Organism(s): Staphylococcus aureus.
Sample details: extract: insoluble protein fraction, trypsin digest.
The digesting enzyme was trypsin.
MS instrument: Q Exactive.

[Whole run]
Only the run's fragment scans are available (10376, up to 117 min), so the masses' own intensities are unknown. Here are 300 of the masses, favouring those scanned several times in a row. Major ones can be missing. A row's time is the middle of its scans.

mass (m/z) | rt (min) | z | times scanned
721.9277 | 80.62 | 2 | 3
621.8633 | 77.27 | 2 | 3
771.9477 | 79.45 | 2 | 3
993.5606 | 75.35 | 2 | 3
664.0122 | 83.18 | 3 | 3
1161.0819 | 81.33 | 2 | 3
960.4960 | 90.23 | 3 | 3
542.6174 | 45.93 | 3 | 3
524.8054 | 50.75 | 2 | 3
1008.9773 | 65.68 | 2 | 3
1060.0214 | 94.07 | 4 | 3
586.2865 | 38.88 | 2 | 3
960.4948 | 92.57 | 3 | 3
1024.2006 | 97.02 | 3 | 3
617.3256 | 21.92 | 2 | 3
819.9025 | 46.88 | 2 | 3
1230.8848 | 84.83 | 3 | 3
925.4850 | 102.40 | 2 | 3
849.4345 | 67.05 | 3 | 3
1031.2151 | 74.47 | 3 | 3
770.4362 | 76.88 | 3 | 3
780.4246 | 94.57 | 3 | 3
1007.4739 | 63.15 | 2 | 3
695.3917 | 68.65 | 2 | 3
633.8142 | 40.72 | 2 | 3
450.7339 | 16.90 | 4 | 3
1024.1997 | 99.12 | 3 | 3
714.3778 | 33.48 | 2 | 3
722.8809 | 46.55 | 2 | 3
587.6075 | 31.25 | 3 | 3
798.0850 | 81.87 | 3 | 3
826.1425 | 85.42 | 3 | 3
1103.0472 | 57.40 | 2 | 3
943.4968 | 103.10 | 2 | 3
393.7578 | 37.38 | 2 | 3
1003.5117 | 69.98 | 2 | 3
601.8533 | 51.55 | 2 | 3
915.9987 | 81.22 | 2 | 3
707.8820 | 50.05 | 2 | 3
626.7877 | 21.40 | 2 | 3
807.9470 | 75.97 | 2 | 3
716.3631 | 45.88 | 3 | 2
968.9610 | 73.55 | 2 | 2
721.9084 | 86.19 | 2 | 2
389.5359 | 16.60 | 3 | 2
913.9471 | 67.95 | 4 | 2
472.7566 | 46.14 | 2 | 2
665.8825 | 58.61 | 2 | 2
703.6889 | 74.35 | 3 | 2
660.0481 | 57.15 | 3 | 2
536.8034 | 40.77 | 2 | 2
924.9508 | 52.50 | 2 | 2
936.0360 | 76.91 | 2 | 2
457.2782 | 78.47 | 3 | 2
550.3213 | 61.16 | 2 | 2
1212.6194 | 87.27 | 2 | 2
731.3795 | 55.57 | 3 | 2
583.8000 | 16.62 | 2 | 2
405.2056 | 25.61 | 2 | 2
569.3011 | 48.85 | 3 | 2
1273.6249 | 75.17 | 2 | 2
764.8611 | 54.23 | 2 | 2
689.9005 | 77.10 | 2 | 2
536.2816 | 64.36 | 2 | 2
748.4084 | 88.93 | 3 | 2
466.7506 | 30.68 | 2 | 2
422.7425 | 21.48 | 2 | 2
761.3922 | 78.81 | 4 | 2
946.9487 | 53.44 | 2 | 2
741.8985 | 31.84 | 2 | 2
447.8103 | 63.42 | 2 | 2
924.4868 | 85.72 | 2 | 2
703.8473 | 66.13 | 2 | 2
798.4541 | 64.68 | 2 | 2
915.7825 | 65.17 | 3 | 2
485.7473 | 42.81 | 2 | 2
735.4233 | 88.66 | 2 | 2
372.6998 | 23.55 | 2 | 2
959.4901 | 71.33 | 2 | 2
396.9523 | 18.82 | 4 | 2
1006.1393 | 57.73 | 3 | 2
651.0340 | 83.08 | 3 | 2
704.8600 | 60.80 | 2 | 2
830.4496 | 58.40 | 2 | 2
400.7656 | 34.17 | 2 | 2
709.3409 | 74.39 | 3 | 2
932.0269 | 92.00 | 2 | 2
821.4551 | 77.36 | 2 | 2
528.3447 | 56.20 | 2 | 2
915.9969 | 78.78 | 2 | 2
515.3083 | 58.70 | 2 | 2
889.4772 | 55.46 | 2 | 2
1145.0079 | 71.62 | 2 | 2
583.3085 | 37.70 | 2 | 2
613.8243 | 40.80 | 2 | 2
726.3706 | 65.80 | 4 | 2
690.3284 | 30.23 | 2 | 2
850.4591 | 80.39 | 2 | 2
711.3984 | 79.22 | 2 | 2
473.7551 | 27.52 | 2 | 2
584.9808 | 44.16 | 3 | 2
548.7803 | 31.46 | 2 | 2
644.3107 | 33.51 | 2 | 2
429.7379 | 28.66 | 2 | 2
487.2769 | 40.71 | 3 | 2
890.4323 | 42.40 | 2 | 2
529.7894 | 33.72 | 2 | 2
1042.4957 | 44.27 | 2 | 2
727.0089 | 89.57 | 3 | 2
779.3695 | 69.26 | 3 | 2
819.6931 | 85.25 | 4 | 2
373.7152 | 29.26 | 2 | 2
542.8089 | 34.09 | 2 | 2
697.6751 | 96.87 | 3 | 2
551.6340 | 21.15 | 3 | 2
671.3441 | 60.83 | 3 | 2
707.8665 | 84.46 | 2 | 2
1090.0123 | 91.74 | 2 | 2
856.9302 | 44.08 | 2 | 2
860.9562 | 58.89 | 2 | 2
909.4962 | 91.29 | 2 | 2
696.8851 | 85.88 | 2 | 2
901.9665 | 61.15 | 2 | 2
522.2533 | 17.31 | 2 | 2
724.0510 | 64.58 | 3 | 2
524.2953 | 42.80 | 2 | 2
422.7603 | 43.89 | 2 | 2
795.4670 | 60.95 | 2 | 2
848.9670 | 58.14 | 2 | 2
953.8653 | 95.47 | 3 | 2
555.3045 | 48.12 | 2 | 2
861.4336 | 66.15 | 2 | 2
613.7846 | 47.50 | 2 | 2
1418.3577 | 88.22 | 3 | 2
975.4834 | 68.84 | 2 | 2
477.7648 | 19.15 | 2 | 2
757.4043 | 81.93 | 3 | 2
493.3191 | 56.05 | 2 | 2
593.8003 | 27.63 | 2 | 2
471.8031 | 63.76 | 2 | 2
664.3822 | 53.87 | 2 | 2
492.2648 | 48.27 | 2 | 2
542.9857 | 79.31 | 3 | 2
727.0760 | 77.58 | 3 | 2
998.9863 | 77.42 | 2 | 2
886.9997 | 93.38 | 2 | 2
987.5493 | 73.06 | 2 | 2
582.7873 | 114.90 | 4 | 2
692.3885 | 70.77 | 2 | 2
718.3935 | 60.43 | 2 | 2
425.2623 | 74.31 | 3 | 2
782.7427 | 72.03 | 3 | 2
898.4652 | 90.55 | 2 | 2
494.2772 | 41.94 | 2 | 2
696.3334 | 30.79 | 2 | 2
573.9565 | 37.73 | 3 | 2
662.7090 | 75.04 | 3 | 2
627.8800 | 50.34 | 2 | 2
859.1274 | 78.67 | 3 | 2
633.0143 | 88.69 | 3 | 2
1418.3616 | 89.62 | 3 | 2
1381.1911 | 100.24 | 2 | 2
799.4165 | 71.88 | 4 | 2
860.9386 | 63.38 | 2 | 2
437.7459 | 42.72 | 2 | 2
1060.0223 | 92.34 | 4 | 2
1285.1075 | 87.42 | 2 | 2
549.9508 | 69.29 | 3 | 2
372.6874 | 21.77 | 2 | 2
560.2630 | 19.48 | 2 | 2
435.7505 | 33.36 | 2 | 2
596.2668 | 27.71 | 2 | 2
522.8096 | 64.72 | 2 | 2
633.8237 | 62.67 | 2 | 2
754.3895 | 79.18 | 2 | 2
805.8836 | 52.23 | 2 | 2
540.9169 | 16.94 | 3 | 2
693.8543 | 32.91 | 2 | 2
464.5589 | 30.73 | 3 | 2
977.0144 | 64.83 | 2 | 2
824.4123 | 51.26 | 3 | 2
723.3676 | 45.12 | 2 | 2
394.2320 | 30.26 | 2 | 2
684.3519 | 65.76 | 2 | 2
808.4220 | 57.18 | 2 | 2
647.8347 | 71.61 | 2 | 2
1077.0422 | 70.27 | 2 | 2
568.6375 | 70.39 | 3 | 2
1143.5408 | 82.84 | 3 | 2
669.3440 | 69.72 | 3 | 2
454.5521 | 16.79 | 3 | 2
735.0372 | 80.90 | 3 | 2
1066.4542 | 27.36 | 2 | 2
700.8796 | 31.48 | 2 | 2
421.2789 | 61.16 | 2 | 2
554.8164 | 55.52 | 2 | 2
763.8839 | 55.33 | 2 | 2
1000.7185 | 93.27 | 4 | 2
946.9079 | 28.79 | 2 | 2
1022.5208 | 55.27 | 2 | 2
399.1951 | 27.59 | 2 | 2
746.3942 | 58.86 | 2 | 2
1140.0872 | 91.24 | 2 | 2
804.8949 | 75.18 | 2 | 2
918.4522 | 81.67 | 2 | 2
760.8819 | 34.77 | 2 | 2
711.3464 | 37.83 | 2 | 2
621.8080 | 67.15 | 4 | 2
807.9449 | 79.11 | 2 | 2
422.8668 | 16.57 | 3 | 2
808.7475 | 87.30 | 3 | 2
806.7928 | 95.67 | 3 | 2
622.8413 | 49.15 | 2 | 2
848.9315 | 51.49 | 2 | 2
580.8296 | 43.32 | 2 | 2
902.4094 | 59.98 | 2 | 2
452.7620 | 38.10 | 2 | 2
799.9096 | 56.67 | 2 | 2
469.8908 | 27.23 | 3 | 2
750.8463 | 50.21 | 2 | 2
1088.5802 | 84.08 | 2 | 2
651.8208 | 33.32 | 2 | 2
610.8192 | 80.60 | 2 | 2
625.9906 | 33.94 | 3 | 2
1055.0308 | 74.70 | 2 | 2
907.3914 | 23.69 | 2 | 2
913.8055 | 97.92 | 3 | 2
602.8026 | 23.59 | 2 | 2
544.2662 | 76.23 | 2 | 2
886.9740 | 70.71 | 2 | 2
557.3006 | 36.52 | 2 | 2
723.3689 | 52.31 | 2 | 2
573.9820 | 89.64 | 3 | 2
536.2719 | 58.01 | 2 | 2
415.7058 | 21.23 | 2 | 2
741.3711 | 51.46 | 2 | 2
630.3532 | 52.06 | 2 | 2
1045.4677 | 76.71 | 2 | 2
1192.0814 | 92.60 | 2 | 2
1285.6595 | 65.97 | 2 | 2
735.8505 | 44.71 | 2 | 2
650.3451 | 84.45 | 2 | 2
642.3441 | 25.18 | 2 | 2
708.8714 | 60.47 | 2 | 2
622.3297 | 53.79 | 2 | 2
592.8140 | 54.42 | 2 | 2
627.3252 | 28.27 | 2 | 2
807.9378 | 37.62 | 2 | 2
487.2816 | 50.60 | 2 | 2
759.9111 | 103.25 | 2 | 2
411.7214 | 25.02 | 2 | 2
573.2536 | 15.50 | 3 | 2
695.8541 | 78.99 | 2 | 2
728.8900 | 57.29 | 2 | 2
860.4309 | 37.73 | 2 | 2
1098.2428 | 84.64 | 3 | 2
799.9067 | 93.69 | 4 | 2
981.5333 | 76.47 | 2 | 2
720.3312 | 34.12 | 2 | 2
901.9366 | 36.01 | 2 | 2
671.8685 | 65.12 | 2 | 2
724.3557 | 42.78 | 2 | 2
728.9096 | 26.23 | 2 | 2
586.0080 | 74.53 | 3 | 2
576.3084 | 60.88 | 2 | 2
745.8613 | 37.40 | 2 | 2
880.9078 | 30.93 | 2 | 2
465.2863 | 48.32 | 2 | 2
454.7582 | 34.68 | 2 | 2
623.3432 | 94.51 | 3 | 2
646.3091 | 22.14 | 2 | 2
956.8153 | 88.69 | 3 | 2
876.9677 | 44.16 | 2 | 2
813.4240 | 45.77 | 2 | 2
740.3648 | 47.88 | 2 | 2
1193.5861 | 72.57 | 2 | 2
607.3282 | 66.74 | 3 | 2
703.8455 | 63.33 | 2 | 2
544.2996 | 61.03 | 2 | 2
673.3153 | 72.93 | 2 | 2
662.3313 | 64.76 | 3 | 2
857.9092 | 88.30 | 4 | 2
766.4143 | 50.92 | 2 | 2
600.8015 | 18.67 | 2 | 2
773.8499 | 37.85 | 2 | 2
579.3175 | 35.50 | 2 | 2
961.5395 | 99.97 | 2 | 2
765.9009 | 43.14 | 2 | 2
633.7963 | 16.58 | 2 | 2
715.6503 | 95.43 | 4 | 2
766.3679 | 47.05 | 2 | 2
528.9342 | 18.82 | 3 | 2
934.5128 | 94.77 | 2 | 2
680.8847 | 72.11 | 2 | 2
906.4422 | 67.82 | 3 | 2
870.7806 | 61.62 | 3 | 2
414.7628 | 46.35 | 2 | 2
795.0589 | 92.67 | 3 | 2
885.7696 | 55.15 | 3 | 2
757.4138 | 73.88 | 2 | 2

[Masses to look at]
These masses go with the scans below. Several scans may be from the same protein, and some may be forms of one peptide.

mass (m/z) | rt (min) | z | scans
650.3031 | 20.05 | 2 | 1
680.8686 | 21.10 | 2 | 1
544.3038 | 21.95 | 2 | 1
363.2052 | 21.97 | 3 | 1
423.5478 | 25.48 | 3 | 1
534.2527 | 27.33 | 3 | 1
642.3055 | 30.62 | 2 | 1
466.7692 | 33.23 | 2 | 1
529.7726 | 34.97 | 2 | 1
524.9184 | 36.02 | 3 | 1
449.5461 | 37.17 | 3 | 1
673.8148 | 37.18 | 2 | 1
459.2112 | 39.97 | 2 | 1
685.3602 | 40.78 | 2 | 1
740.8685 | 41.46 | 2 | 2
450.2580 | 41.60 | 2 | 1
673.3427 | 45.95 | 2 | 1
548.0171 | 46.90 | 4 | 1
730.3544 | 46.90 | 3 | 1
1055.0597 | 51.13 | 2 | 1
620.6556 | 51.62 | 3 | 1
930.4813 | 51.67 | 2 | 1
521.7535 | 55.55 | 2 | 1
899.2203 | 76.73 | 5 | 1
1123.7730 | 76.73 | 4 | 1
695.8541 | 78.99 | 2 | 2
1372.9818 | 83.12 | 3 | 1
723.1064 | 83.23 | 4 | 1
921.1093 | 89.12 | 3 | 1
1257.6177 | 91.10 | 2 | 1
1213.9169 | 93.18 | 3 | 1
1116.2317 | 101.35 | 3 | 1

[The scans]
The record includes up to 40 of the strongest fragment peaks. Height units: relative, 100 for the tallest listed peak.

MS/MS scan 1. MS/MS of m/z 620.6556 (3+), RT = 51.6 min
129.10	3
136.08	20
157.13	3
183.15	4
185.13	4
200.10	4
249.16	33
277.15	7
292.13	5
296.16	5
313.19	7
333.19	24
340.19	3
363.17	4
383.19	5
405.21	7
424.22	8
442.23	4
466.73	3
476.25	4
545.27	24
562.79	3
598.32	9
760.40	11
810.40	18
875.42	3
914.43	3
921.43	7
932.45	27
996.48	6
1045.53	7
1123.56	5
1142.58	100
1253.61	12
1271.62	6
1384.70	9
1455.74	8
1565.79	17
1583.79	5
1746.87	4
Sequence: LYQALEPLGDSKPDWK
ID confidence: near certain, 99%
Peak annotations: 1142.58 y(10) | 249.16 a(2) | 932.45 y(8) | 545.27 y(4) | 333.19 y(2) | 136.08 immonium Y | 1565.79 y(14)-H2O | 1253.61 y(11)-H2O | 760.40 y(6) | 598.32 internal PLGDSK | 1384.70 y(12) | 1455.74 y(13) | 1045.53 y(9) | 277.15 b(2) | 313.19 internal QAL | 405.21 b(3) | 1271.62 y(11) | 292.13 internal YQ | 383.19 internal PLGD | 1583.79 y(14) | 185.13 internal AL | 476.25 b(4) | 200.10 internal QA | 363.17 internal YQA | 442.23 internal QALE | 1746.87 y(15) | 875.42 y(7) | 466.73 y(8)^2 | 562.79 y(10)-H2O^2 | 157.13 internal AL-CO | 129.10 y(1)-H2O | 914.43 y(8)-H2O | 340.19 internal LEP

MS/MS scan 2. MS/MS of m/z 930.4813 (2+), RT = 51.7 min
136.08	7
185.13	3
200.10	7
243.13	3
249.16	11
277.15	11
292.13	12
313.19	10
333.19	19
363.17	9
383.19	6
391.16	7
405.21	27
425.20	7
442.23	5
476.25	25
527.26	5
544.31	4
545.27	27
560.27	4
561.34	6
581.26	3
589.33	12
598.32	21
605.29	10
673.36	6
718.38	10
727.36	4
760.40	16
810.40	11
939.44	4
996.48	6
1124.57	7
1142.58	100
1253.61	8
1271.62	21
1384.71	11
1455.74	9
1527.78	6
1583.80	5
Same neutral mass as scan 1, at another charge and at about the same time. Shared peaks include that scan's y(2), y(4), y(6), y(10), y(11), y(12), y(13) and y(14).
Sequence: LYQALEPLGDSKPDWK
ID confidence: near certain, 99%
Peak annotations: 1142.58 y(10) | 405.21 b(3) | 545.27 y(4) | 476.25 b(4) | 1271.62 y(11) | 598.32 internal PLGDSK | 333.19 y(2) | 760.40 y(6) | 292.13 internal YQ | 589.33 b(5) | 249.16 a(2) | 1384.71 y(12) | 277.15 b(2) | 718.38 b(6) | 313.19 internal QAL | 1455.74 y(13) | 363.17 internal YQA | 1253.61 y(11)-H2O | 136.08 immonium Y | 1124.57 y(10)-H2O | 200.10 internal QA | 673.36 y(5) | 1527.78 b(14) | 383.19 internal PLGD | 561.34 a(5) | 1583.80 y(14) | 442.23 internal QALE | 527.26 y(4)-H2O | 185.13 internal AL | 243.13 internal LE

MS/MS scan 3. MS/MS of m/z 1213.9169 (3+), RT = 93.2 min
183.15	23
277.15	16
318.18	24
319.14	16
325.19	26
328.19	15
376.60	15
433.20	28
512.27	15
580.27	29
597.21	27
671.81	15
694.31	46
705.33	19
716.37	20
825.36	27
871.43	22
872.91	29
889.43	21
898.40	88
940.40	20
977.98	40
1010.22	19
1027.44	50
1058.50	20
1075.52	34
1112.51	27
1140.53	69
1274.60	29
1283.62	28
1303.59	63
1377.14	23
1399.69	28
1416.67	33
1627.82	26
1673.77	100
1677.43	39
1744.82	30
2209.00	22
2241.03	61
Sequence: LEGFNSLQWPVQPDGTDEPILYLEGFNFDNGK
ID confidence: very likely, 90%
Peak annotations: 898.40 y(8) | 1140.53 y(10) | 1303.59 y(11) | 2241.03 y(20) | 1027.44 y(9) | 694.31 y(6) | 1075.52 b(9) | 1416.67 y(12) | 1274.60 y(23)-NH3^2 | 580.27 y(5) | 1399.69 b(12) | 433.20 y(4) | 1112.51 y(20)-NH3^2 | 325.19 internal PVQ | 318.18 y(3) | 871.43 b(8)-H2O | 889.43 b(8) | 319.14 internal GFN | 277.15 internal LY

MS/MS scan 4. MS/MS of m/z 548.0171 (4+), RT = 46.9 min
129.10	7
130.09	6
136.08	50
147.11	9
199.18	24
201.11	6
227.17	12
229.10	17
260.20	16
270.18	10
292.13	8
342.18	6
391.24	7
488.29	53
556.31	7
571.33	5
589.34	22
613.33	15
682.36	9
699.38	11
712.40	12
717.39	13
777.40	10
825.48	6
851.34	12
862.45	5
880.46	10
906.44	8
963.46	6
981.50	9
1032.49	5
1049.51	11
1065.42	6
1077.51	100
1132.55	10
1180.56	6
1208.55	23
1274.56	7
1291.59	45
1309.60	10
Sequence: LLEHFHEGNMTYQTPMIK
ID confidence: toss-up, 50%
Other possibilities: LLEHFHEGNMTYQTPMLK, toss-up, 50%
Peak annotations under the best match: 1077.51 b(9) | 488.29 y(4) | 136.08 immonium Y | 1291.59 b(11)-H2O | 199.18 a(2) | 1208.55 b(10) | 589.34 y(5) | 229.10 internal PM | 260.20 y(2) | 717.39 y(6) | 227.17 b(2) | 699.38 y(6)-H2O | 1049.51 a(9) | 777.40 b(6) | 1309.60 b(11) | 880.46 y(7) | 147.11 y(1) | 981.50 y(8) | 292.13 internal YQ | 906.44 b(7) | 391.24 y(3) | 129.10 y(1)-H2O | 342.18 internal PMI | 963.46 b(8) | 1180.56 a(10) | 130.09 y(1)-NH3 | 201.11 internal PM-CO | 571.33 y(5)-H2O | 862.45 y(7)-H2O
Probably mixed in: GVLLVGPPGTGK (2+, m/z 547.83): 270.18 b(3) | 556.31 y(6) | 613.33 y(7) | 712.40 y(8) | 825.48 y(9)

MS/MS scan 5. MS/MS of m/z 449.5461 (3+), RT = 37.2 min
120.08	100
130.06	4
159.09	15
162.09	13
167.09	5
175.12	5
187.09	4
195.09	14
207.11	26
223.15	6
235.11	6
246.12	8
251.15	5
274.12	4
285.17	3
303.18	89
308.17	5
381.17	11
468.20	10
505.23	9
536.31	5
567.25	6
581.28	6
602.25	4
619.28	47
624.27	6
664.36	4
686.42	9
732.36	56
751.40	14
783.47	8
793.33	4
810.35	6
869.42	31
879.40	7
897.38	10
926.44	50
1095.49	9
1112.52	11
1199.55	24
Sequence: FSWGHINSDQR
ID confidence: near certain, 99%
Peak annotations: 120.08 immonium F | 303.18 y(2) | 732.36 y(6) | 926.44 y(8) | 619.28 y(5) | 869.42 y(7) | 207.11 a(2) | 1199.55 y(10) | 159.09 immonium W | 195.09 internal GH | 381.17 internal WGH | 1112.52 y(9) | 468.20 internal SWGH | 505.23 y(4) | 1095.49 y(9)-NH3 | 246.12 internal SW-CO | 223.15 internal HI-CO | 235.11 b(2) | 167.09 internal GH-CO | 308.17 internal GHI | 175.12 y(1) | 251.15 internal HI | 602.25 y(5)-NH3 | 274.12 internal SW | 285.17 y(2)-H2O

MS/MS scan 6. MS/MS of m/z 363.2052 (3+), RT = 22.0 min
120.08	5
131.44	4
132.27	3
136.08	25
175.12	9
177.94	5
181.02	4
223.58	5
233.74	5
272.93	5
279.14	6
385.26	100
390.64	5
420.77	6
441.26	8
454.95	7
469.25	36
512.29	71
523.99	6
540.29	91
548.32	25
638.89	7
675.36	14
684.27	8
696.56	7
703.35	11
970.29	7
Sequence: RPGTGAYPLR
ID confidence: very likely, 90%
Peak annotations: 385.26 y(3) | 540.29 b(6) | 512.29 a(6) | 469.25 b(5) | 136.08 immonium Y | 548.32 y(4) | 675.36 a(7) | 703.35 b(7) | 175.12 y(1) | 441.26 a(5)

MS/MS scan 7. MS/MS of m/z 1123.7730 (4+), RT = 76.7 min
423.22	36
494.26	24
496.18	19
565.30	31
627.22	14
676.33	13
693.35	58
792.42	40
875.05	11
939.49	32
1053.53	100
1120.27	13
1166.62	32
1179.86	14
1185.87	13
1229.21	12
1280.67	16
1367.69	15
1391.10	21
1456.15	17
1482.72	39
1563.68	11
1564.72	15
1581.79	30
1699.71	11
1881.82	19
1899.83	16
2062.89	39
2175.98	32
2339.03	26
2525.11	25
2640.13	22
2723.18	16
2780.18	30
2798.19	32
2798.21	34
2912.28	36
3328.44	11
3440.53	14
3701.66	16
Sequence: DNHEMVEGVHDGEIHSLYLYGEDTGIVDSNINFVQAAFEK
ID confidence: toss-up, 45%
Other possibilities: DNHEMVEGIHDGEVHSLYLYGEDTGIVDSNINFVQAAFEK, toss-up, 45%
Peak annotations under the best match: 1053.53 y(9) | 693.35 y(6) | 792.42 y(7) | 2062.89 b(18) | 1482.72 y(13) | 423.22 y(3) | 2798.21 b(25) | 1166.62 y(10) | 2175.98 b(19) | 939.49 y(8) | 565.30 y(5) | 1581.79 y(14) | 2780.18 b(25)-H2O | 2339.03 b(20) | 2525.11 b(22) | 494.26 y(4) | 2640.13 b(23) | 1391.10 b(25)-NH3^2 | 1881.82 b(17)-H2O | 496.18 b(4) | 1456.15 b(26)^2 | 1280.67 y(11) | 1899.83 b(17) | 2723.18 b(24)-H2O | 1367.69 y(12) | 627.22 b(5) | 676.33 y(6)-NH3 | 1699.71 b(15)

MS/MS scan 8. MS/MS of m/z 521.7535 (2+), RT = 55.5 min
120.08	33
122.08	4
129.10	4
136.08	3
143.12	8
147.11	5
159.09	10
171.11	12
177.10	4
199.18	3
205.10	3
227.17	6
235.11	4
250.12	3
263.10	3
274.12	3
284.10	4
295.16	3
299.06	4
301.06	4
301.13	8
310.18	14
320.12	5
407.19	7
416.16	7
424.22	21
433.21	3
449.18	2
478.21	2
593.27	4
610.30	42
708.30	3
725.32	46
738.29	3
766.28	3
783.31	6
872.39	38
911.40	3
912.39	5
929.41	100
Sequence: LGFDWNYK
ID confidence: near certain, 99%
Peak annotations: 929.41 y(7) | 725.32 y(5) | 610.30 y(4) | 872.39 y(6) | 120.08 immonium F | 424.22 y(3) | 310.18 y(2) | 171.11 b(2) | 159.09 immonium W | 143.12 a(2) | 301.13 internal WN | 416.16 internal DWN | 407.19 y(3)-NH3 | 147.11 y(1) | 320.12 internal GFD | 912.39 y(7)-NH3 | 235.11 internal FD-CO | 593.27 y(4)-NH3 | 129.10 y(1)-H2O | 177.10 internal GF-CO | 263.10 internal FD | 708.30 y(5)-NH3 | 205.10 internal GF | 433.21 b(4) | 136.08 immonium Y | 911.40 y(7)-H2O | 449.18 internal FDW

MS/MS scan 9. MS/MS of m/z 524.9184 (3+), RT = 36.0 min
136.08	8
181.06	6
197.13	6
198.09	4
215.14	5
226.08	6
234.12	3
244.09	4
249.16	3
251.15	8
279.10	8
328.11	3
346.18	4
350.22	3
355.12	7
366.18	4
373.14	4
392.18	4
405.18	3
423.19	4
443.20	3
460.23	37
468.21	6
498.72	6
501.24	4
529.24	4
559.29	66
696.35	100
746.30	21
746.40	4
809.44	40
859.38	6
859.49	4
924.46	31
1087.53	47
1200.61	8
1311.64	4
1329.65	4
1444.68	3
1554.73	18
Sequence: QDEIYDIHVNNGR
ID confidence: near certain, 99%
Peak annotations: 696.35 y(6) | 559.29 y(5) | 1087.53 y(9) | 809.44 y(7) | 460.23 y(4) | 924.46 y(8) | 746.30 b(6)-H2O | 251.15 internal IH | 1200.61 y(10) | 136.08 immonium Y | 279.10 internal YD | 355.12 b(3)-H2O | 498.72 b(8)-H2O^2 | 226.08 b(2)-H2O | 859.38 b(7)-H2O | 468.21 b(4)-H2O | 346.18 y(3) | 1311.64 y(11)-H2O | 529.24 internal YDIH | 244.09 b(2) | 366.18 internal DIH | 1329.65 y(11) | 392.18 internal IYD | 373.14 b(3) | 350.22 internal IHV | 1444.68 y(12) | 443.20 y(4)-NH3

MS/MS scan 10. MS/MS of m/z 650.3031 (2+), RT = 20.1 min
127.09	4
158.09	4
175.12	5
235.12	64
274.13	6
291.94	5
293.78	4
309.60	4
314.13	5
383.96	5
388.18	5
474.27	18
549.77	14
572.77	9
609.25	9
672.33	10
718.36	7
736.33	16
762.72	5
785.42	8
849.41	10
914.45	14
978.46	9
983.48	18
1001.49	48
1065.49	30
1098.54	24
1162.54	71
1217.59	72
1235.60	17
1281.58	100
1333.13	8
Sequence: HPSEIM(+15.99)DEVAR
ID confidence: near certain, 99%
Peak annotations: 1162.54 y(10) | 235.12 b(2) | 1001.49 y(9)-CH4SO | 1065.49 y(9) | 1098.54 y(10)-CH4SO | 474.27 y(4) | 736.33 y(6) | 914.45 y(8)-CH4SO | 849.41 y(7) | 672.33 y(6)-CH4SO | 572.77 y(10)-H2O^2 | 978.46 y(8) | 314.13 internal PSE | 175.12 y(1) | 158.09 y(1)-NH3

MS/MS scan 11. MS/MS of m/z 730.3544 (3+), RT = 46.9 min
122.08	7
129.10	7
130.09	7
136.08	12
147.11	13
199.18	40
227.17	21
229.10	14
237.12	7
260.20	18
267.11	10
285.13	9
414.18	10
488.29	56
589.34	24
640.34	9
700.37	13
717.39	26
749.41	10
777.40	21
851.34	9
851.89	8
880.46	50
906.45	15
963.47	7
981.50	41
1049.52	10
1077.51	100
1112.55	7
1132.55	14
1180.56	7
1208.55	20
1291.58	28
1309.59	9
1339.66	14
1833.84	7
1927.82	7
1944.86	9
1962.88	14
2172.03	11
Sequence: LLEHFHEGNMTYQTPMIK
ID confidence: toss-up, 50%
Other possibilities: LLEHFHEGNMTYQTPMLK, toss-up, 50%
Peak annotations under the best match: 1077.51 b(9) | 488.29 y(4) | 880.46 y(7) | 981.50 y(8) | 199.18 a(2) | 1291.58 b(11)-H2O | 717.39 y(6) | 589.34 y(5) | 227.17 b(2) | 777.40 b(6) | 1208.55 b(10) | 260.20 y(2) | 906.45 b(7) | 1962.88 y(16) | 229.10 internal PM | 700.37 y(6)-NH3 | 147.11 y(1) | 136.08 immonium Y | 749.41 a(6) | 414.18 internal EHF | 1049.52 a(9) | 267.11 internal EH | 1944.86 y(16)-H2O | 1309.59 b(11) | 285.13 internal HF | 640.34 b(5) | 1833.84 y(15) | 963.47 b(8) | 130.09 y(1)-NH3 | 1180.56 a(10) | 129.10 y(1)-H2O | 1112.55 y(9)

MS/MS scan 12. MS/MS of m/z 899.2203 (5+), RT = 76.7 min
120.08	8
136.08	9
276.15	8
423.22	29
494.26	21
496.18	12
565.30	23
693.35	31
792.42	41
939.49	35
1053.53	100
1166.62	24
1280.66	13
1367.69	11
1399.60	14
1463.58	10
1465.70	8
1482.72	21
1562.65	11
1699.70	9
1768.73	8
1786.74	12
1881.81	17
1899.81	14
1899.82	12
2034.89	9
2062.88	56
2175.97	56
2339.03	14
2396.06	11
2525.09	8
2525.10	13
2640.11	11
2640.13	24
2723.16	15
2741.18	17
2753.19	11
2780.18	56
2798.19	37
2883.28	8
Sequence: DNHEMVEGIHDGEVHSLYLYGEDTGIVDSNINFVQAAFEK
ID confidence: likely, 80%
Other possibilities: DNHEMVEGVHDGEIHSLYLYGEDTGIVDSNINFVQAAFEK, long shot, 15%
Peak annotations under the best match: 1053.53 y(9) | 2062.88 b(18) | 2780.18 b(25)-H2O | 2175.97 b(19) | 792.42 y(7) | 2798.19 b(25) | 939.49 y(8) | 693.35 y(6) | 423.22 y(3) | 2640.13 b(23) | 1166.62 y(10) | 565.30 y(5) | 494.26 y(4) | 1482.72 y(13) | 1881.81 b(17)-H2O | 2741.18 b(24) | 2723.16 b(24)-H2O | 1399.60 b(25)^2 | 2339.03 b(20) | 1280.66 y(11) | 2525.10 b(22) | 1899.82 b(17) | 1786.74 b(16) | 496.18 b(4) | 1562.65 b(14) | 1367.69 y(12) | 2396.06 b(21) | 1463.58 b(13) | 136.08 immonium Y | 1699.70 b(15) | 2034.89 a(18) | 120.08 immonium F | 1465.70 y(26)^2 | 276.15 y(2) | 1768.73 b(16)-H2O

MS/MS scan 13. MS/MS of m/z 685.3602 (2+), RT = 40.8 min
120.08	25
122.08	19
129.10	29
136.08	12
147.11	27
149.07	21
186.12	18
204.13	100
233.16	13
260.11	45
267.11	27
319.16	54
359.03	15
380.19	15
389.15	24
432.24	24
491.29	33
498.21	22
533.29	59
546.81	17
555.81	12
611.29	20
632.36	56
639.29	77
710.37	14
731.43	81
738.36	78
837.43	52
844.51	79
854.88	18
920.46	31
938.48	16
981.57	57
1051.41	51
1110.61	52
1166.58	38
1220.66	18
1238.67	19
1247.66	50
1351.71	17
Sequence: MQEHLVVTLDGK
ID confidence: near certain, 99%
Peak annotations: 204.13 y(2) | 731.43 y(7) | 844.51 y(8) | 738.36 b(6) | 639.29 b(5) | 533.29 y(5) | 981.57 y(9) | 632.36 y(6) | 319.16 y(3) | 1110.61 y(10) | 837.43 b(7) | 260.11 b(2) | 1166.58 b(10) | 491.29 y(9)^2 | 920.46 b(8)-H2O | 129.10 y(1)-H2O | 267.11 internal EH | 147.11 y(1) | 432.24 y(4) | 389.15 b(3) | 611.29 a(5) | 1238.67 y(11) | 186.12 y(2)-H2O | 1220.66 y(11)-H2O | 546.81 y(10)-H2O^2 | 938.48 b(8) | 380.19 internal EHL | 710.37 a(6) | 555.81 y(10)^2

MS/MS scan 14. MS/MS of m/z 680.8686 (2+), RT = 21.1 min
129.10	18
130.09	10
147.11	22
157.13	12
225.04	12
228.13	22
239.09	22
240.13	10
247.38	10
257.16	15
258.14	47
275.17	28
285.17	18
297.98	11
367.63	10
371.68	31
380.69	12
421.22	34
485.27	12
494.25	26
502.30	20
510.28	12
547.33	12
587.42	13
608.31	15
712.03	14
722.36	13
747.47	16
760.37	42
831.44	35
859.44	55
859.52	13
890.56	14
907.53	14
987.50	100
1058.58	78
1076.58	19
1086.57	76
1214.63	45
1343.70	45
Sequence: RQPQYSVQVQK
ID confidence: near certain, 99%
Peak annotations: 987.50 b(8) | 1058.58 y(9)-H2O | 1086.57 b(9) | 859.44 b(7) | 258.14 y(2)-NH3 | 1214.63 b(10) | 760.37 b(6) | 831.44 a(7) | 421.22 b(7)-H2O^2 | 371.68 b(6)-H2O^2 | 275.17 y(2) | 494.25 b(8)^2 | 147.11 y(1) | 228.13 internal VQ | 502.30 y(4) | 1076.58 y(9) | 285.17 b(2) | 129.10 y(1)-H2O | 257.16 y(2)-H2O | 485.27 y(4)-NH3 | 510.28 b(4) | 380.69 b(6)^2 | 130.09 y(1)-NH3

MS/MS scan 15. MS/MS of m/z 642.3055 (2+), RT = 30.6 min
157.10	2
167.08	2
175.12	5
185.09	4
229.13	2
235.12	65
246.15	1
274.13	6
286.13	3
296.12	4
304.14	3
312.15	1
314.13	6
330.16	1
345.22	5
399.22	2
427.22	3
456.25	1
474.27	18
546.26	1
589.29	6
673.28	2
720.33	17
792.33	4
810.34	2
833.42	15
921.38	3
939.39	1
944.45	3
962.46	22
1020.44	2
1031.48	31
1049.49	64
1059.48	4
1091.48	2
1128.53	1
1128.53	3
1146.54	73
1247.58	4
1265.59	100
Compared with scan 10, this peptide measures about 16.00 Da lighter. Recurring here: scan 10's b(2), y(1) and y(4). Shifted by that mass: scan 10's y(6) to 720.33, y(7) to 833.42, y(8) to 962.46, y(9) to 1049.49, y(10) to 1146.54.
Sequence: HPSEIMDEVAR
ID confidence: near certain, 99%
Peak annotations: 1146.54 y(10) | 235.12 b(2) | 1049.49 y(9) | 1031.48 y(9)-H2O | 962.46 y(8) | 474.27 y(4) | 720.33 y(6) | 833.42 y(7) | 589.29 y(5) | 314.13 internal PSE | 345.22 y(3) | 175.12 y(1) | 792.33 b(7)-H2O | 296.12 internal PSE-H2O | 185.09 internal PS | 304.14 b(3)-H2O | 427.22 internal PSEI | 921.38 b(8)-H2O | 1128.53 y(10)-H2O | 944.45 y(8)-H2O | 157.10 internal PS-CO | 1020.44 b(9)-H2O | 229.13 y(2)-NH3 | 810.34 b(7) | 673.28 internal PSEIMD | 167.08 internal PS-H2O | 1091.48 b(10)-H2O | 939.39 b(8) | 312.15 internal SEI-H2O | 456.25 y(4)-H2O | 330.16 internal SEI | 546.26 b(5)-H2O | 246.15 y(2)

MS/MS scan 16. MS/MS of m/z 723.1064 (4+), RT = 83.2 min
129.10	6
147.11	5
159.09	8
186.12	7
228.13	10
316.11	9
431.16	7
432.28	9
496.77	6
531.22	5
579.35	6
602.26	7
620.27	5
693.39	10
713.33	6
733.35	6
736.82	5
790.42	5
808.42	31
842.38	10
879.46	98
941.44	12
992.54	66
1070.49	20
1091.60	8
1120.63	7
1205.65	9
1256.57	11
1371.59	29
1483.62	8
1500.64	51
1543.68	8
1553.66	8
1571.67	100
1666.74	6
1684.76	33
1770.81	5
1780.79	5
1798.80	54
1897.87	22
Sequence: KNGEFHEVEWDEALNVIADNFTAIK
ID confidence: near certain, 99%
Peak annotations: 1571.67 b(13) | 879.46 y(8) | 992.54 y(9) | 1798.80 b(15) | 1500.64 b(12) | 1684.76 b(14) | 808.42 y(7) | 1371.59 b(11) | 1897.87 b(16) | 1070.49 b(9) | 941.44 b(8) | 1256.57 b(10) | 228.13 internal LN | 842.38 b(7) | 693.39 y(6) | 432.28 y(4) | 1205.65 y(11) | 316.11 internal DEA | 1543.68 a(13) | 1091.60 y(10) | 1553.66 b(13)-H2O | 159.09 immonium W | 431.16 internal EWD | 129.10 y(1)-H2O | 713.33 b(6) | 579.35 y(5) | 1666.74 b(14)-H2O | 496.77 y(9)^2 | 1780.79 b(15)-H2O | 147.11 y(1) | 1770.81 a(15)

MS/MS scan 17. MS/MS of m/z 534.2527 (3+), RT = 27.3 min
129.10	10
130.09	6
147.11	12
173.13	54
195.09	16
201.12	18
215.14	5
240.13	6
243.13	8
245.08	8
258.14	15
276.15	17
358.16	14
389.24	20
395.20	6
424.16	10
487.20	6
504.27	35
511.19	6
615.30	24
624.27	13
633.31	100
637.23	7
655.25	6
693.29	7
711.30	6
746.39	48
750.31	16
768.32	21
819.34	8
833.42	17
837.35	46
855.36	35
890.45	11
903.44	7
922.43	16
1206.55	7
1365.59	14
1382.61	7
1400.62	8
Sequence: TVGHGGDSGSIEDLEK
ID confidence: near certain, 99%
Peak annotations: 633.31 y(5) | 173.13 a(2) | 746.39 y(6) | 837.35 b(10)-H2O | 855.36 b(10) | 504.27 y(4) | 615.30 y(5)-H2O | 768.32 b(9) | 389.24 y(3) | 201.12 b(2) | 276.15 y(2) | 833.42 y(7) | 750.31 b(9)-H2O | 195.09 internal GH | 258.14 b(3) | 358.16 internal IED | 624.27 b(7) | 147.11 y(1) | 890.45 y(8) | 129.10 y(1)-H2O | 1400.62 y(14) | 243.13 internal IE | 245.08 internal ED | 1206.55 y(12) | 693.29 b(8)-H2O | 1382.61 y(14)-H2O | 130.09 y(1)-NH3 | 487.20 internal EDLE | 711.30 b(8) | 395.20 b(4) | 240.13 b(3)-H2O | 215.14 internal IE-CO

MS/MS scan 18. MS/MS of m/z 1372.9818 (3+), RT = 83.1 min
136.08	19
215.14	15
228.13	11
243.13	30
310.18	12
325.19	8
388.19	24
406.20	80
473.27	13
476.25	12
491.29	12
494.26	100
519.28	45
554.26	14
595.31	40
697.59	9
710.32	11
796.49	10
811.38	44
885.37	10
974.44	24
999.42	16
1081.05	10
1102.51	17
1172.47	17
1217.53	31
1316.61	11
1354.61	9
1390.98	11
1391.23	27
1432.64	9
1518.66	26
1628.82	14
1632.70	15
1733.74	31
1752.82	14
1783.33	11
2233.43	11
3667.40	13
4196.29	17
Sequence: EIYIPLNNDAMENGDLGAINLLTNSDVDQYTDTPSYK
ID confidence: very likely, 90%
Peak annotations: 494.26 y(4) | 406.20 b(3) | 519.28 b(4) | 811.38 y(7) | 595.31 y(5) | 1217.53 y(10) | 1733.74 y(15) | 243.13 b(2) | 1518.66 y(13) | 974.44 y(8) | 388.19 b(3)-H2O | 136.08 immonium Y | 1102.51 y(9) | 1632.70 y(14) | 215.14 a(2) | 554.26 internal PLNND | 476.25 y(4)-H2O | 310.18 y(2) | 491.29 a(4) | 228.13 internal LN | 1316.61 y(11) | 710.32 y(6) | 325.19 internal PLN

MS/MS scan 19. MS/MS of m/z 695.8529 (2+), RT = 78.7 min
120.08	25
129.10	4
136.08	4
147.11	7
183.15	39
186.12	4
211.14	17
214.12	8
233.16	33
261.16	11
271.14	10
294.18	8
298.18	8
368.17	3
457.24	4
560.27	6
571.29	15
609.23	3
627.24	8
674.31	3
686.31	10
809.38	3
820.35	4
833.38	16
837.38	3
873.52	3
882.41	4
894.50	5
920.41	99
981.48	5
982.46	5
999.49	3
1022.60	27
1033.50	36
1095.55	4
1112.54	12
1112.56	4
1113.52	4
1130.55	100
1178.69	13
Sequence: LFPLSFDNYFK
ID confidence: near certain, 99%
Peak annotations: 1130.55 y(9) | 920.41 y(7) | 183.15 internal PL-CO | 1033.50 y(8) | 233.16 a(2) | 120.08 immonium F | 211.14 internal PL | 833.38 y(6) | 571.29 y(4) | 1112.54 y(9)-H2O | 261.16 b(2) | 686.31 y(5) | 298.18 internal PLS | 294.18 y(2) | 147.11 y(1) | 560.27 internal PLSFD | 129.10 y(1)-H2O | 1113.52 y(9)-NH3 | 136.08 immonium Y | 457.24 y(3) | 674.31 internal PLSFDN

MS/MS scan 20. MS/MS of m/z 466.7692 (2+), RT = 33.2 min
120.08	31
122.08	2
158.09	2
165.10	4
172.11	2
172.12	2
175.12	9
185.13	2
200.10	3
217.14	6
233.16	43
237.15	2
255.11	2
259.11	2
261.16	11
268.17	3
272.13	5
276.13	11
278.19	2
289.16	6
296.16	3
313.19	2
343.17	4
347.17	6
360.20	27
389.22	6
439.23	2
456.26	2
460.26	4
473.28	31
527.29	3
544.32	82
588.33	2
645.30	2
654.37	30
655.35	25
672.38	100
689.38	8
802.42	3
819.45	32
Sequence: IFQAIANR
ID confidence: near certain, 99%
Peak annotations: 672.38 y(6) | 544.32 y(5) | 233.16 a(2) | 819.45 y(7) | 473.28 y(4) | 120.08 immonium F | 360.20 y(3) | 655.35 y(6)-NH3 | 261.16 b(2) | 276.13 internal FQ | 175.12 y(1) | 389.22 b(3) | 347.17 internal FQA | 289.16 y(2) | 272.13 y(2)-NH3 | 343.17 y(3)-NH3 | 460.26 b(4) | 802.42 y(7)-NH3 | 527.29 y(5)-NH3 | 200.10 internal QA | 313.19 internal QAI | 456.26 y(4)-NH3 | 185.13 internal AI | 172.11 internal QA-CO | 237.15 y(4)^2 | 158.09 y(1)-NH3

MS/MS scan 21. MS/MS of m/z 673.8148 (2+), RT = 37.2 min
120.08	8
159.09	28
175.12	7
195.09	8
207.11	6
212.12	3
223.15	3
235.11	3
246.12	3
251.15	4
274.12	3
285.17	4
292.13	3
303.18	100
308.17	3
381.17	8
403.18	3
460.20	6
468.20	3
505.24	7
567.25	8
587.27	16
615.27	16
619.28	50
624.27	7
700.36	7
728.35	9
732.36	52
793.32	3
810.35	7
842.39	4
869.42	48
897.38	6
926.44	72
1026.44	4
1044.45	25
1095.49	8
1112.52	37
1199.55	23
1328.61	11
The same neutral mass as scan 5, at another charge and at about the same time. The peaks in common include that scan's y(2), y(4), y(5), y(6), y(7), y(8), y(9) and y(10).
Sequence: FSWGHINSDQR
ID confidence: near certain, 99%
Peak annotations: 303.18 y(2) | 926.44 y(8) | 732.36 y(6) | 619.28 y(5) | 869.42 y(7) | 1112.52 y(9) | 159.09 immonium W | 1044.45 b(9) | 1199.55 y(10) | 587.27 a(5) | 615.27 b(5) | 728.35 b(6) | 120.08 immonium F | 381.17 internal WGH | 1095.49 y(9)-NH3 | 195.09 internal GH | 505.24 y(4) | 700.36 a(6) | 175.12 y(1) | 460.20 b(4)-H2O | 207.11 a(2) | 1026.44 b(9)-H2O | 251.15 internal HI | 842.39 b(7) | 285.17 y(2)-H2O | 308.17 internal GHI | 235.11 b(2) | 403.18 b(3)-H2O | 223.15 internal HI-CO | 468.20 internal SWGH | 274.12 internal SW | 246.12 internal SW-CO

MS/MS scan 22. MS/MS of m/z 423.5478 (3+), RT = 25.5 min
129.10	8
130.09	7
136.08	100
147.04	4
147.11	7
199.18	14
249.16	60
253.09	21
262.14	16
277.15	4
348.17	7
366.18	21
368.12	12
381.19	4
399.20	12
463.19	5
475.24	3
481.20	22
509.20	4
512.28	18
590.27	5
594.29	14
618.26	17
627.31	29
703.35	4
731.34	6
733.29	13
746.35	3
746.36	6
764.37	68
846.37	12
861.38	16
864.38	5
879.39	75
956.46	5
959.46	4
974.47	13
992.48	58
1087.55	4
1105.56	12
Sequence: YIIDHDLHDK
ID confidence: near certain, 99%
Peak annotations: 136.08 immonium Y | 879.39 y(7) | 764.37 y(6) | 249.16 a(2) | 992.48 y(8) | 627.31 y(5) | 481.20 internal IDHD | 253.09 internal DH | 366.18 internal IDH | 512.28 y(4) | 262.14 y(2) | 861.38 y(7)-H2O | 974.47 y(8)-H2O | 1105.56 y(9) | 399.20 y(3) | 368.12 internal DHD | 129.10 y(1)-H2O | 147.11 y(1) | 130.09 y(1)-NH3 | 746.36 y(6)-H2O | 1087.55 y(9)-H2O | 277.15 b(2) | 381.19 y(3)-H2O

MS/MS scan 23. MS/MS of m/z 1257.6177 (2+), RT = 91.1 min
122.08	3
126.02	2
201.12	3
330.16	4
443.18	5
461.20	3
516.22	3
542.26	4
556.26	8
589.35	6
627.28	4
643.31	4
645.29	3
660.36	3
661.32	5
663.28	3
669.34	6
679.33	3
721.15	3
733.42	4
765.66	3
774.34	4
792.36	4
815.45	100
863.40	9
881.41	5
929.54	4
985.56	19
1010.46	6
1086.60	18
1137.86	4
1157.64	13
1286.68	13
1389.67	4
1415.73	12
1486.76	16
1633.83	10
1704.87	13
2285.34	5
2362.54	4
Sequence: SLETFTMAFAEEATGIPESELIK
ID confidence: near certain, 99%
Peak annotations: 815.45 y(7) | 985.56 y(9) | 1086.60 y(10) | 1486.76 y(14) | 1157.64 y(11) | 1286.68 y(12) | 1704.87 y(16) | 1415.73 y(13) | 1633.83 y(15) | 863.40 b(8)-H2O | 556.26 internal PESEL | 1010.46 b(9)-H2O | 589.35 y(5) | 669.34 internal PESELI | 661.32 b(6)-H2O | 881.41 b(8) | 443.18 internal PESE | 792.36 b(7)-H2O | 330.16 b(3) | 679.33 b(6) | 201.12 b(2)

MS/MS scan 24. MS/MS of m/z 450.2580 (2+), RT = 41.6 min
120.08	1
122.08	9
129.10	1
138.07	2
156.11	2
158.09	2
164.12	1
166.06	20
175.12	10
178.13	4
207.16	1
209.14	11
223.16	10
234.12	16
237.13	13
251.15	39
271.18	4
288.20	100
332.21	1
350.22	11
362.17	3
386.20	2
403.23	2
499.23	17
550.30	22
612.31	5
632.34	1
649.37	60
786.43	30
Sequence: IHVFDIR
ID confidence: near certain, 99%
Peak annotations: 288.20 y(2) | 649.37 y(5) | 251.15 b(2) | 786.43 y(6) | 550.30 y(4) | 499.23 internal HVFD | 237.13 internal HV | 209.14 internal HV-CO | 350.22 b(3) | 223.16 a(2) | 175.12 y(1) | 612.31 b(5) | 271.18 y(2)-NH3 | 362.17 internal VFD | 403.23 y(3) | 158.09 y(1)-NH3 | 386.20 y(3)-NH3 | 120.08 immonium F | 632.34 y(5)-NH3 | 332.21 b(3)-H2O

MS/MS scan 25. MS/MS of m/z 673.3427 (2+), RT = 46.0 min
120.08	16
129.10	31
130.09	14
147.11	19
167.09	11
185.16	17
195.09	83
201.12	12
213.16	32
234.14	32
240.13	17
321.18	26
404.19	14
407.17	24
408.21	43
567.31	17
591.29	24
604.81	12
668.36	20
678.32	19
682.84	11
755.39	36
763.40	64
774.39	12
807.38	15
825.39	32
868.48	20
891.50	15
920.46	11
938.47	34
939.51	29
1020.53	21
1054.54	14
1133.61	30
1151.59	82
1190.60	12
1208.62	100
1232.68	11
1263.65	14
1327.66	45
Sequence: HGPDALSFISSSK
ID confidence: near certain, 99%
Peak annotations: 1208.62 y(12) | 195.09 b(2) | 1151.59 y(11) | 408.21 y(4) | 755.39 y(7) | 938.47 b(9) | 825.39 b(8) | 234.14 y(2) | 129.10 y(1)-H2O | 939.51 y(9) | 321.18 y(3) | 591.29 b(6) | 407.17 b(4) | 868.48 y(8) | 668.36 y(6) | 147.11 y(1) | 678.32 b(7) | 120.08 immonium F | 807.38 b(8)-H2O | 130.09 y(1)-NH3 | 404.19 b(8)-H2O^2 | 1054.54 y(10) | 201.12 internal LS | 1190.60 y(12)-H2O | 604.81 y(12)^2 | 920.46 b(9)-H2O | 167.09 a(2)

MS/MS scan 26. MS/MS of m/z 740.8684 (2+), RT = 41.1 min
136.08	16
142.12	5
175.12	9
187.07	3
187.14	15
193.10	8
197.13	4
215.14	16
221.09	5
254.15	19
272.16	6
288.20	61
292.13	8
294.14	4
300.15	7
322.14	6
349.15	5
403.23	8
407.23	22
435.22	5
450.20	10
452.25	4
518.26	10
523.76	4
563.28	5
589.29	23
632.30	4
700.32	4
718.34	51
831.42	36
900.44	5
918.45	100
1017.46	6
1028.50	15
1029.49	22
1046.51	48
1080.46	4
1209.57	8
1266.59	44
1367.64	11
Sequence: ITGYQSIEADDIR
ID confidence: near certain, 99%
Peak annotations: 918.45 y(8) | 288.20 y(2) | 718.34 y(6) | 1046.51 y(9) | 1266.59 y(11) | 831.42 y(7) | 589.29 y(5) | 1029.49 y(9)-NH3 | 407.23 a(4) | 254.15 b(3)-H2O | 136.08 immonium Y | 215.14 b(2) | 1028.50 y(9)-H2O | 187.14 a(2) | 1367.64 y(12) | 450.20 internal TGYQ | 518.26 y(4) | 175.12 y(1) | 193.10 internal GY-CO | 403.23 y(3) | 292.13 internal YQ | 1209.57 y(10) | 272.16 b(3) | 322.14 internal TGY | 435.22 b(4) | 349.15 internal GYQ | 900.44 y(8)-H2O | 563.28 b(5) | 221.09 internal GY | 632.30 b(6)-H2O | 523.76 y(9)^2 | 700.32 y(6)-H2O | 197.13 b(2)-H2O | 187.07 internal AD

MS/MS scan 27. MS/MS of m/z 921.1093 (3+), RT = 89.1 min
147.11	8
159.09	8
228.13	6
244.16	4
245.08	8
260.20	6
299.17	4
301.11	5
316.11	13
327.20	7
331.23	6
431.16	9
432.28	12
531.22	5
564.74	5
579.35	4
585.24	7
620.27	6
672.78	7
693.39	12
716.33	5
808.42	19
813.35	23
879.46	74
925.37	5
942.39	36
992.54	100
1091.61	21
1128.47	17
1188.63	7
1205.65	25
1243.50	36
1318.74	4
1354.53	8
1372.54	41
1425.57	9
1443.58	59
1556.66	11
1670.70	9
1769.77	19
Against scan 16, the neutral mass is about 128.09 Da lighter. The peaks in common include scan 16's y(4), y(5), y(6), y(7), y(8), y(9), y(10) and y(11). Shifted by that mass: scan 16's b(6) to 585.24 (b(5) here), b(8) to 813.35 (b(7) here), b(9) to 942.39 (b(8) here), b(10) to 1128.47 (b(9) here), b(11) to 1243.50 (b(10) here).
Sequence: NGEFHEVEWDEALNVIADNFTAIK
ID confidence: near certain, 99%
Peak annotations: 992.54 y(9) | 879.46 y(8) | 1443.58 b(12) | 1372.54 b(11) | 1243.50 b(10) | 942.39 b(8) | 1205.65 y(11) | 813.35 b(7) | 1091.61 y(10) | 808.42 y(7) | 1769.77 b(15) | 1128.47 b(9) | 316.11 internal DEA | 432.28 y(4) | 693.39 y(6) | 1556.66 b(13) | 1425.57 b(12)-H2O | 1670.70 b(14) | 431.16 b(4)-NH3 | 245.08 internal DE | 1354.53 b(11)-H2O | 147.11 y(1) | 159.09 immonium W | 327.20 internal LNV | 585.24 b(5) | 1188.63 y(11)-NH3 | 228.13 internal LN | 331.23 y(3) | 260.20 y(2) | 301.11 b(3) | 925.37 b(8)-NH3 | 564.74 b(9)^2 | 299.17 internal ALN | 1318.74 y(12) | 579.35 y(5)

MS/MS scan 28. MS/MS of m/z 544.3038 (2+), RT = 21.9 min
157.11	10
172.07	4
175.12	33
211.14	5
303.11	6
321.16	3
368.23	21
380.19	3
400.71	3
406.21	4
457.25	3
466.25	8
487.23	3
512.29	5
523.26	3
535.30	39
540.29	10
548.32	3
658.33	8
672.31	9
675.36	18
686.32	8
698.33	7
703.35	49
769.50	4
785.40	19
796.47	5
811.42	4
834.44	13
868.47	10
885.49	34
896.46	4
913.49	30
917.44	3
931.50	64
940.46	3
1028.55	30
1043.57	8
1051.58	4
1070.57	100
Same neutral mass as scan 6, at another charge and at about the same time. Shared peaks include scan 6's b(6), b(7), y(1) and y(4).
Sequence: RPGTGAYPLR
ID confidence: near certain, 99%
Peak annotations: 931.50 y(9) | 703.35 b(7) | 535.30 precursor-H2O^2 | 885.49 a(9) | 175.12 y(1) | 913.49 b(9) | 368.23 y(3)-NH3 | 675.36 a(7) | 834.44 y(8) | 540.29 b(6) | 157.11 y(1)-H2O | 686.32 b(7)-NH3 | 466.25 y(9)^2 | 512.29 a(6) | 211.14 internal PL | 896.46 b(9)-NH3 | 457.25 b(9)^2 | 548.32 y(4) | 523.26 b(6)-NH3 | 400.71 b(8)^2
Probably mixed in: NGMLEHMQK (2+, m/z 544.25): 172.07 b(2) | 303.11 b(3) | 406.21 y(3) | 672.31 y(5) | 785.40 y(6)

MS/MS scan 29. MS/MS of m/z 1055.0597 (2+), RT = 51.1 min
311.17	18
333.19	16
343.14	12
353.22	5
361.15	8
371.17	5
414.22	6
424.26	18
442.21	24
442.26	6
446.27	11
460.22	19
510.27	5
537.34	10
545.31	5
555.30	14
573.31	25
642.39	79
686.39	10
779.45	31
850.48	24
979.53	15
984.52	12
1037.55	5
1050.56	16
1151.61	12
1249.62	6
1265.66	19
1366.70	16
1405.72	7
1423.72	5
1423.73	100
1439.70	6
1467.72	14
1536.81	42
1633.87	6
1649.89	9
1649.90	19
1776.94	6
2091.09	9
Sequence: AAMSVLIGTNTAEAHPVIASR
ID confidence: near certain, 99%
Peak annotations: 1423.73 y(14) | 642.39 y(6) | 1536.81 y(15) | 779.45 y(7) | 573.31 b(6) | 850.48 y(8) | 442.21 b(5)-H2O | 460.22 b(5) | 1265.66 y(12) | 1050.56 y(10) | 1366.70 y(13) | 333.19 y(3) | 979.53 y(9) | 1467.72 b(15) | 555.30 b(6)-H2O | 343.14 b(4)-H2O | 1151.61 y(11) | 446.27 y(4) | 686.39 b(7) | 1649.89 y(16) | 361.15 b(4) | 1405.72 y(14)-H2O | 1776.94 b(18) | 545.31 a(6)

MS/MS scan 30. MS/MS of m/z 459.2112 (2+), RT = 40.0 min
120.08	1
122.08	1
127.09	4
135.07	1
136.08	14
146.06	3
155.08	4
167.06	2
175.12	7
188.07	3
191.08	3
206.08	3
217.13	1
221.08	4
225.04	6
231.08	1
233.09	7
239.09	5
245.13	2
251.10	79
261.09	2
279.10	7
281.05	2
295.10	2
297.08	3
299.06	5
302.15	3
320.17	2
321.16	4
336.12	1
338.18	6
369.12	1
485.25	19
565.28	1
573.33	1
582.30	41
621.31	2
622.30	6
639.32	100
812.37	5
Sequence: DYGPFYR
ID confidence: near certain, 99%
Peak annotations: 639.32 y(5) | 251.10 a(2) | 582.30 y(4) | 485.25 y(3) | 136.08 immonium Y | 279.10 b(2) | 175.12 y(1) | 622.30 y(5)-NH3 | 338.18 y(2) | 321.16 y(2)-NH3 | 155.08 internal GP | 127.09 internal GP-CO | 302.15 internal GPF | 320.17 y(5)^2 | 261.09 b(2)-H2O | 245.13 internal PF | 217.13 internal PF-CO | 565.28 y(4)-NH3 | 120.08 immonium F | 336.12 b(3)

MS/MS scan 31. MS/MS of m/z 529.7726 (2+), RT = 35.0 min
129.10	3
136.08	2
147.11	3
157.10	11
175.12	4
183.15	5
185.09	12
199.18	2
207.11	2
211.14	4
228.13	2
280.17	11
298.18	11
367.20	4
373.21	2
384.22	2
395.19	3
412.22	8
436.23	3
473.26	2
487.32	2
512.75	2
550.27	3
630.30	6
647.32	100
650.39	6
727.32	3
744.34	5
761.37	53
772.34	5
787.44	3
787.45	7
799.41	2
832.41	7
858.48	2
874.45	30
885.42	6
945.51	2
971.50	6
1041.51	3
Sequence: SPLNPNNFR
ID confidence: near certain, 99%
Peak annotations: 647.32 y(5) | 761.37 y(6) | 874.45 y(7) | 185.09 b(2) | 157.10 a(2) | 280.17 b(3)-H2O | 298.18 b(3) | 412.22 b(4) | 971.50 y(8) | 630.30 y(5)-NH3 | 744.34 y(6)-NH3 | 183.15 internal PL-CO | 211.14 internal PL | 175.12 y(1) | 550.27 y(4) | 395.19 b(4)-NH3 | 436.23 y(3) | 384.22 a(4) | 228.13 internal LN

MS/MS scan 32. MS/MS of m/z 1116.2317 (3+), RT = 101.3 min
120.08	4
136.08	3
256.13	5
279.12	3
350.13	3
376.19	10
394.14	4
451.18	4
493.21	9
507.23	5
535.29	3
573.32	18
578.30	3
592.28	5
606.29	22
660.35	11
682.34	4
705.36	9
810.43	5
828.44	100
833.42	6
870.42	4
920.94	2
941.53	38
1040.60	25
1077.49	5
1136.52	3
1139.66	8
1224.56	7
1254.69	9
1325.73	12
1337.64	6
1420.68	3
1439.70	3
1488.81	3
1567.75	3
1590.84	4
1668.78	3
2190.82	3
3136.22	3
Sequence: LDFMVVQDEFLTFTATYADVVLPASPSLEK
ID confidence: near certain, 99%
Peak annotations: 828.44 y(8) | 941.53 y(9) | 1040.60 y(10) | 606.29 b(5) | 573.32 y(5) | 1325.73 y(13) | 660.35 y(6) | 376.19 b(3) | 1254.69 y(12) | 705.36 b(6) | 493.21 internal DFMV | 1139.66 y(11) | 1224.56 b(10) | 1337.64 b(11) | 833.42 b(7) | 1077.49 b(9) | 810.43 y(8)-H2O | 507.23 b(4) | 256.13 internal PAS | 394.14 internal DFM | 451.18 internal TYAD | 120.08 immonium F | 1668.78 b(14)-H2O | 578.30 a(5) | 1420.68 b(12)-H2O | 350.13 internal YAD | 136.08 immonium Y | 279.12 internal FM | 1567.75 b(13)-H2O

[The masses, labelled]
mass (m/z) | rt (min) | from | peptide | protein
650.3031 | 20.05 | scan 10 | HPSEIM(+15.99)DEVAR | SAV2309 (or a close relative)
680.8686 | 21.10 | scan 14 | RQPQYSVQVQK | a variant or close relative of SAV2309
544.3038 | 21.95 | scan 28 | RPGTGAYPLR | SAV2309 (or a close relative)
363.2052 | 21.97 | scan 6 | RPGTGAYPLR | SAV2309 (or a close relative)
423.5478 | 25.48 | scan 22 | YIIDHDLHDK | SAV2309 (or a close relative)
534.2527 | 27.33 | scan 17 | TVGHGGDSGSIEDLEK | SAV2309 (or a close relative)
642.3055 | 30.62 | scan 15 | HPSEIMDEVAR | SAV2309 (or a close relative)
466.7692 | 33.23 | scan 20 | IFQAIANR | SAV2309 (or a close relative)
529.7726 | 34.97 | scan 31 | SPLNPNNFR | SAV2309 (or a close relative)
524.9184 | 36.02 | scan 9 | QDEIYDIHVNNGR | SAV2309 (or a close relative)
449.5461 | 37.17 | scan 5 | FSWGHINSDQR | SAV2309 (or a close relative)
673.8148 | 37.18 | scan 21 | FSWGHINSDQR | SAV2309 (or a close relative)
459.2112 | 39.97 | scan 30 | DYGPFYR | SAV2309 (or a close relative)
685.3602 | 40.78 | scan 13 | MQEHLVVTLDGK | SAV2309 (or a close relative)
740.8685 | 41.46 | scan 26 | ITGYQSIEADDIR | SAV2309 (or a close relative)
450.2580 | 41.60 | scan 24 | IHVFDIR | SAV2309 (or a close relative)
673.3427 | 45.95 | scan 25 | HGPDALSFISSSK | a variant or close relative of SAV2309
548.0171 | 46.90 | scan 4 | LLEHFHEGNMTYQTPMIK (I or L uncertain) | SAV2309 (or a close relative)
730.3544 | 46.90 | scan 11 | LLEHFHEGNMTYQTPMIK (I or L uncertain) | SAV2309 (or a close relative)
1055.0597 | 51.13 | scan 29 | AAMSVLIGTNTAEAHPVIASR | SAV2309 (or a close relative)
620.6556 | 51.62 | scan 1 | LYQALEPLGDSKPDWK | SAV2309 (or a close relative)
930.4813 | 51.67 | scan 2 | LYQALEPLGDSKPDWK | SAV2309 (or a close relative)
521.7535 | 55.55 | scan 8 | LGFDWNYK | SAV2309 (or a close relative)
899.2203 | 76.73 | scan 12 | DNHEMVEGIHDGEVHSLYLYGEDTGIVDSNINFVQAAFEK (uncertain) | SAV2309 (or a close relative), if the peptide is right
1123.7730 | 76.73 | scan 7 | DNHEMVEGVHDGEIHSLYLYGEDTGIVDSNINFVQAAFEK (only a guess) | -
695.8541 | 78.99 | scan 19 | LFPLSFDNYFK | SAV2309 (or a close relative)
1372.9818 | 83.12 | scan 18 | EIYIPLNNDAMENGDLGAINLLTNSDVDQYTDTPSYK | SAV2309 (or a close relative)
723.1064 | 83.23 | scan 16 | KNGEFHEVEWDEALNVIADNFTAIK | a variant or close relative of SAV2309
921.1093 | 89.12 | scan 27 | NGEFHEVEWDEALNVIADNFTAIK | a variant or close relative of SAV2309
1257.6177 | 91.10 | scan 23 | SLETFTMAFAEEATGIPESELIK | SAV2309 (or a close relative)
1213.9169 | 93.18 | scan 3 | LEGFNSLQWPVQPDGTDEPILYLEGFNFDNGK | SAV2309 (or a close relative)
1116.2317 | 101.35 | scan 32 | LDFMVVQDEFLTFTATYADVVLPASPSLEK | SAV2309 (or a close relative)

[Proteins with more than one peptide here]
- Scans 1, 2, 3, 4, 5, 6, 8, 9, 10, 11, 13, 14, 15, 16, 17, 18, 19, 20, 21, 22, 23, 24, 25, 26, 27, 28, 29, 30, 31 and 32: 25 peptides of Putative formate dehydrogenase SAV2309 (SAV2309, Q931G2) or of its close relatives. Scan 12 may belong here too.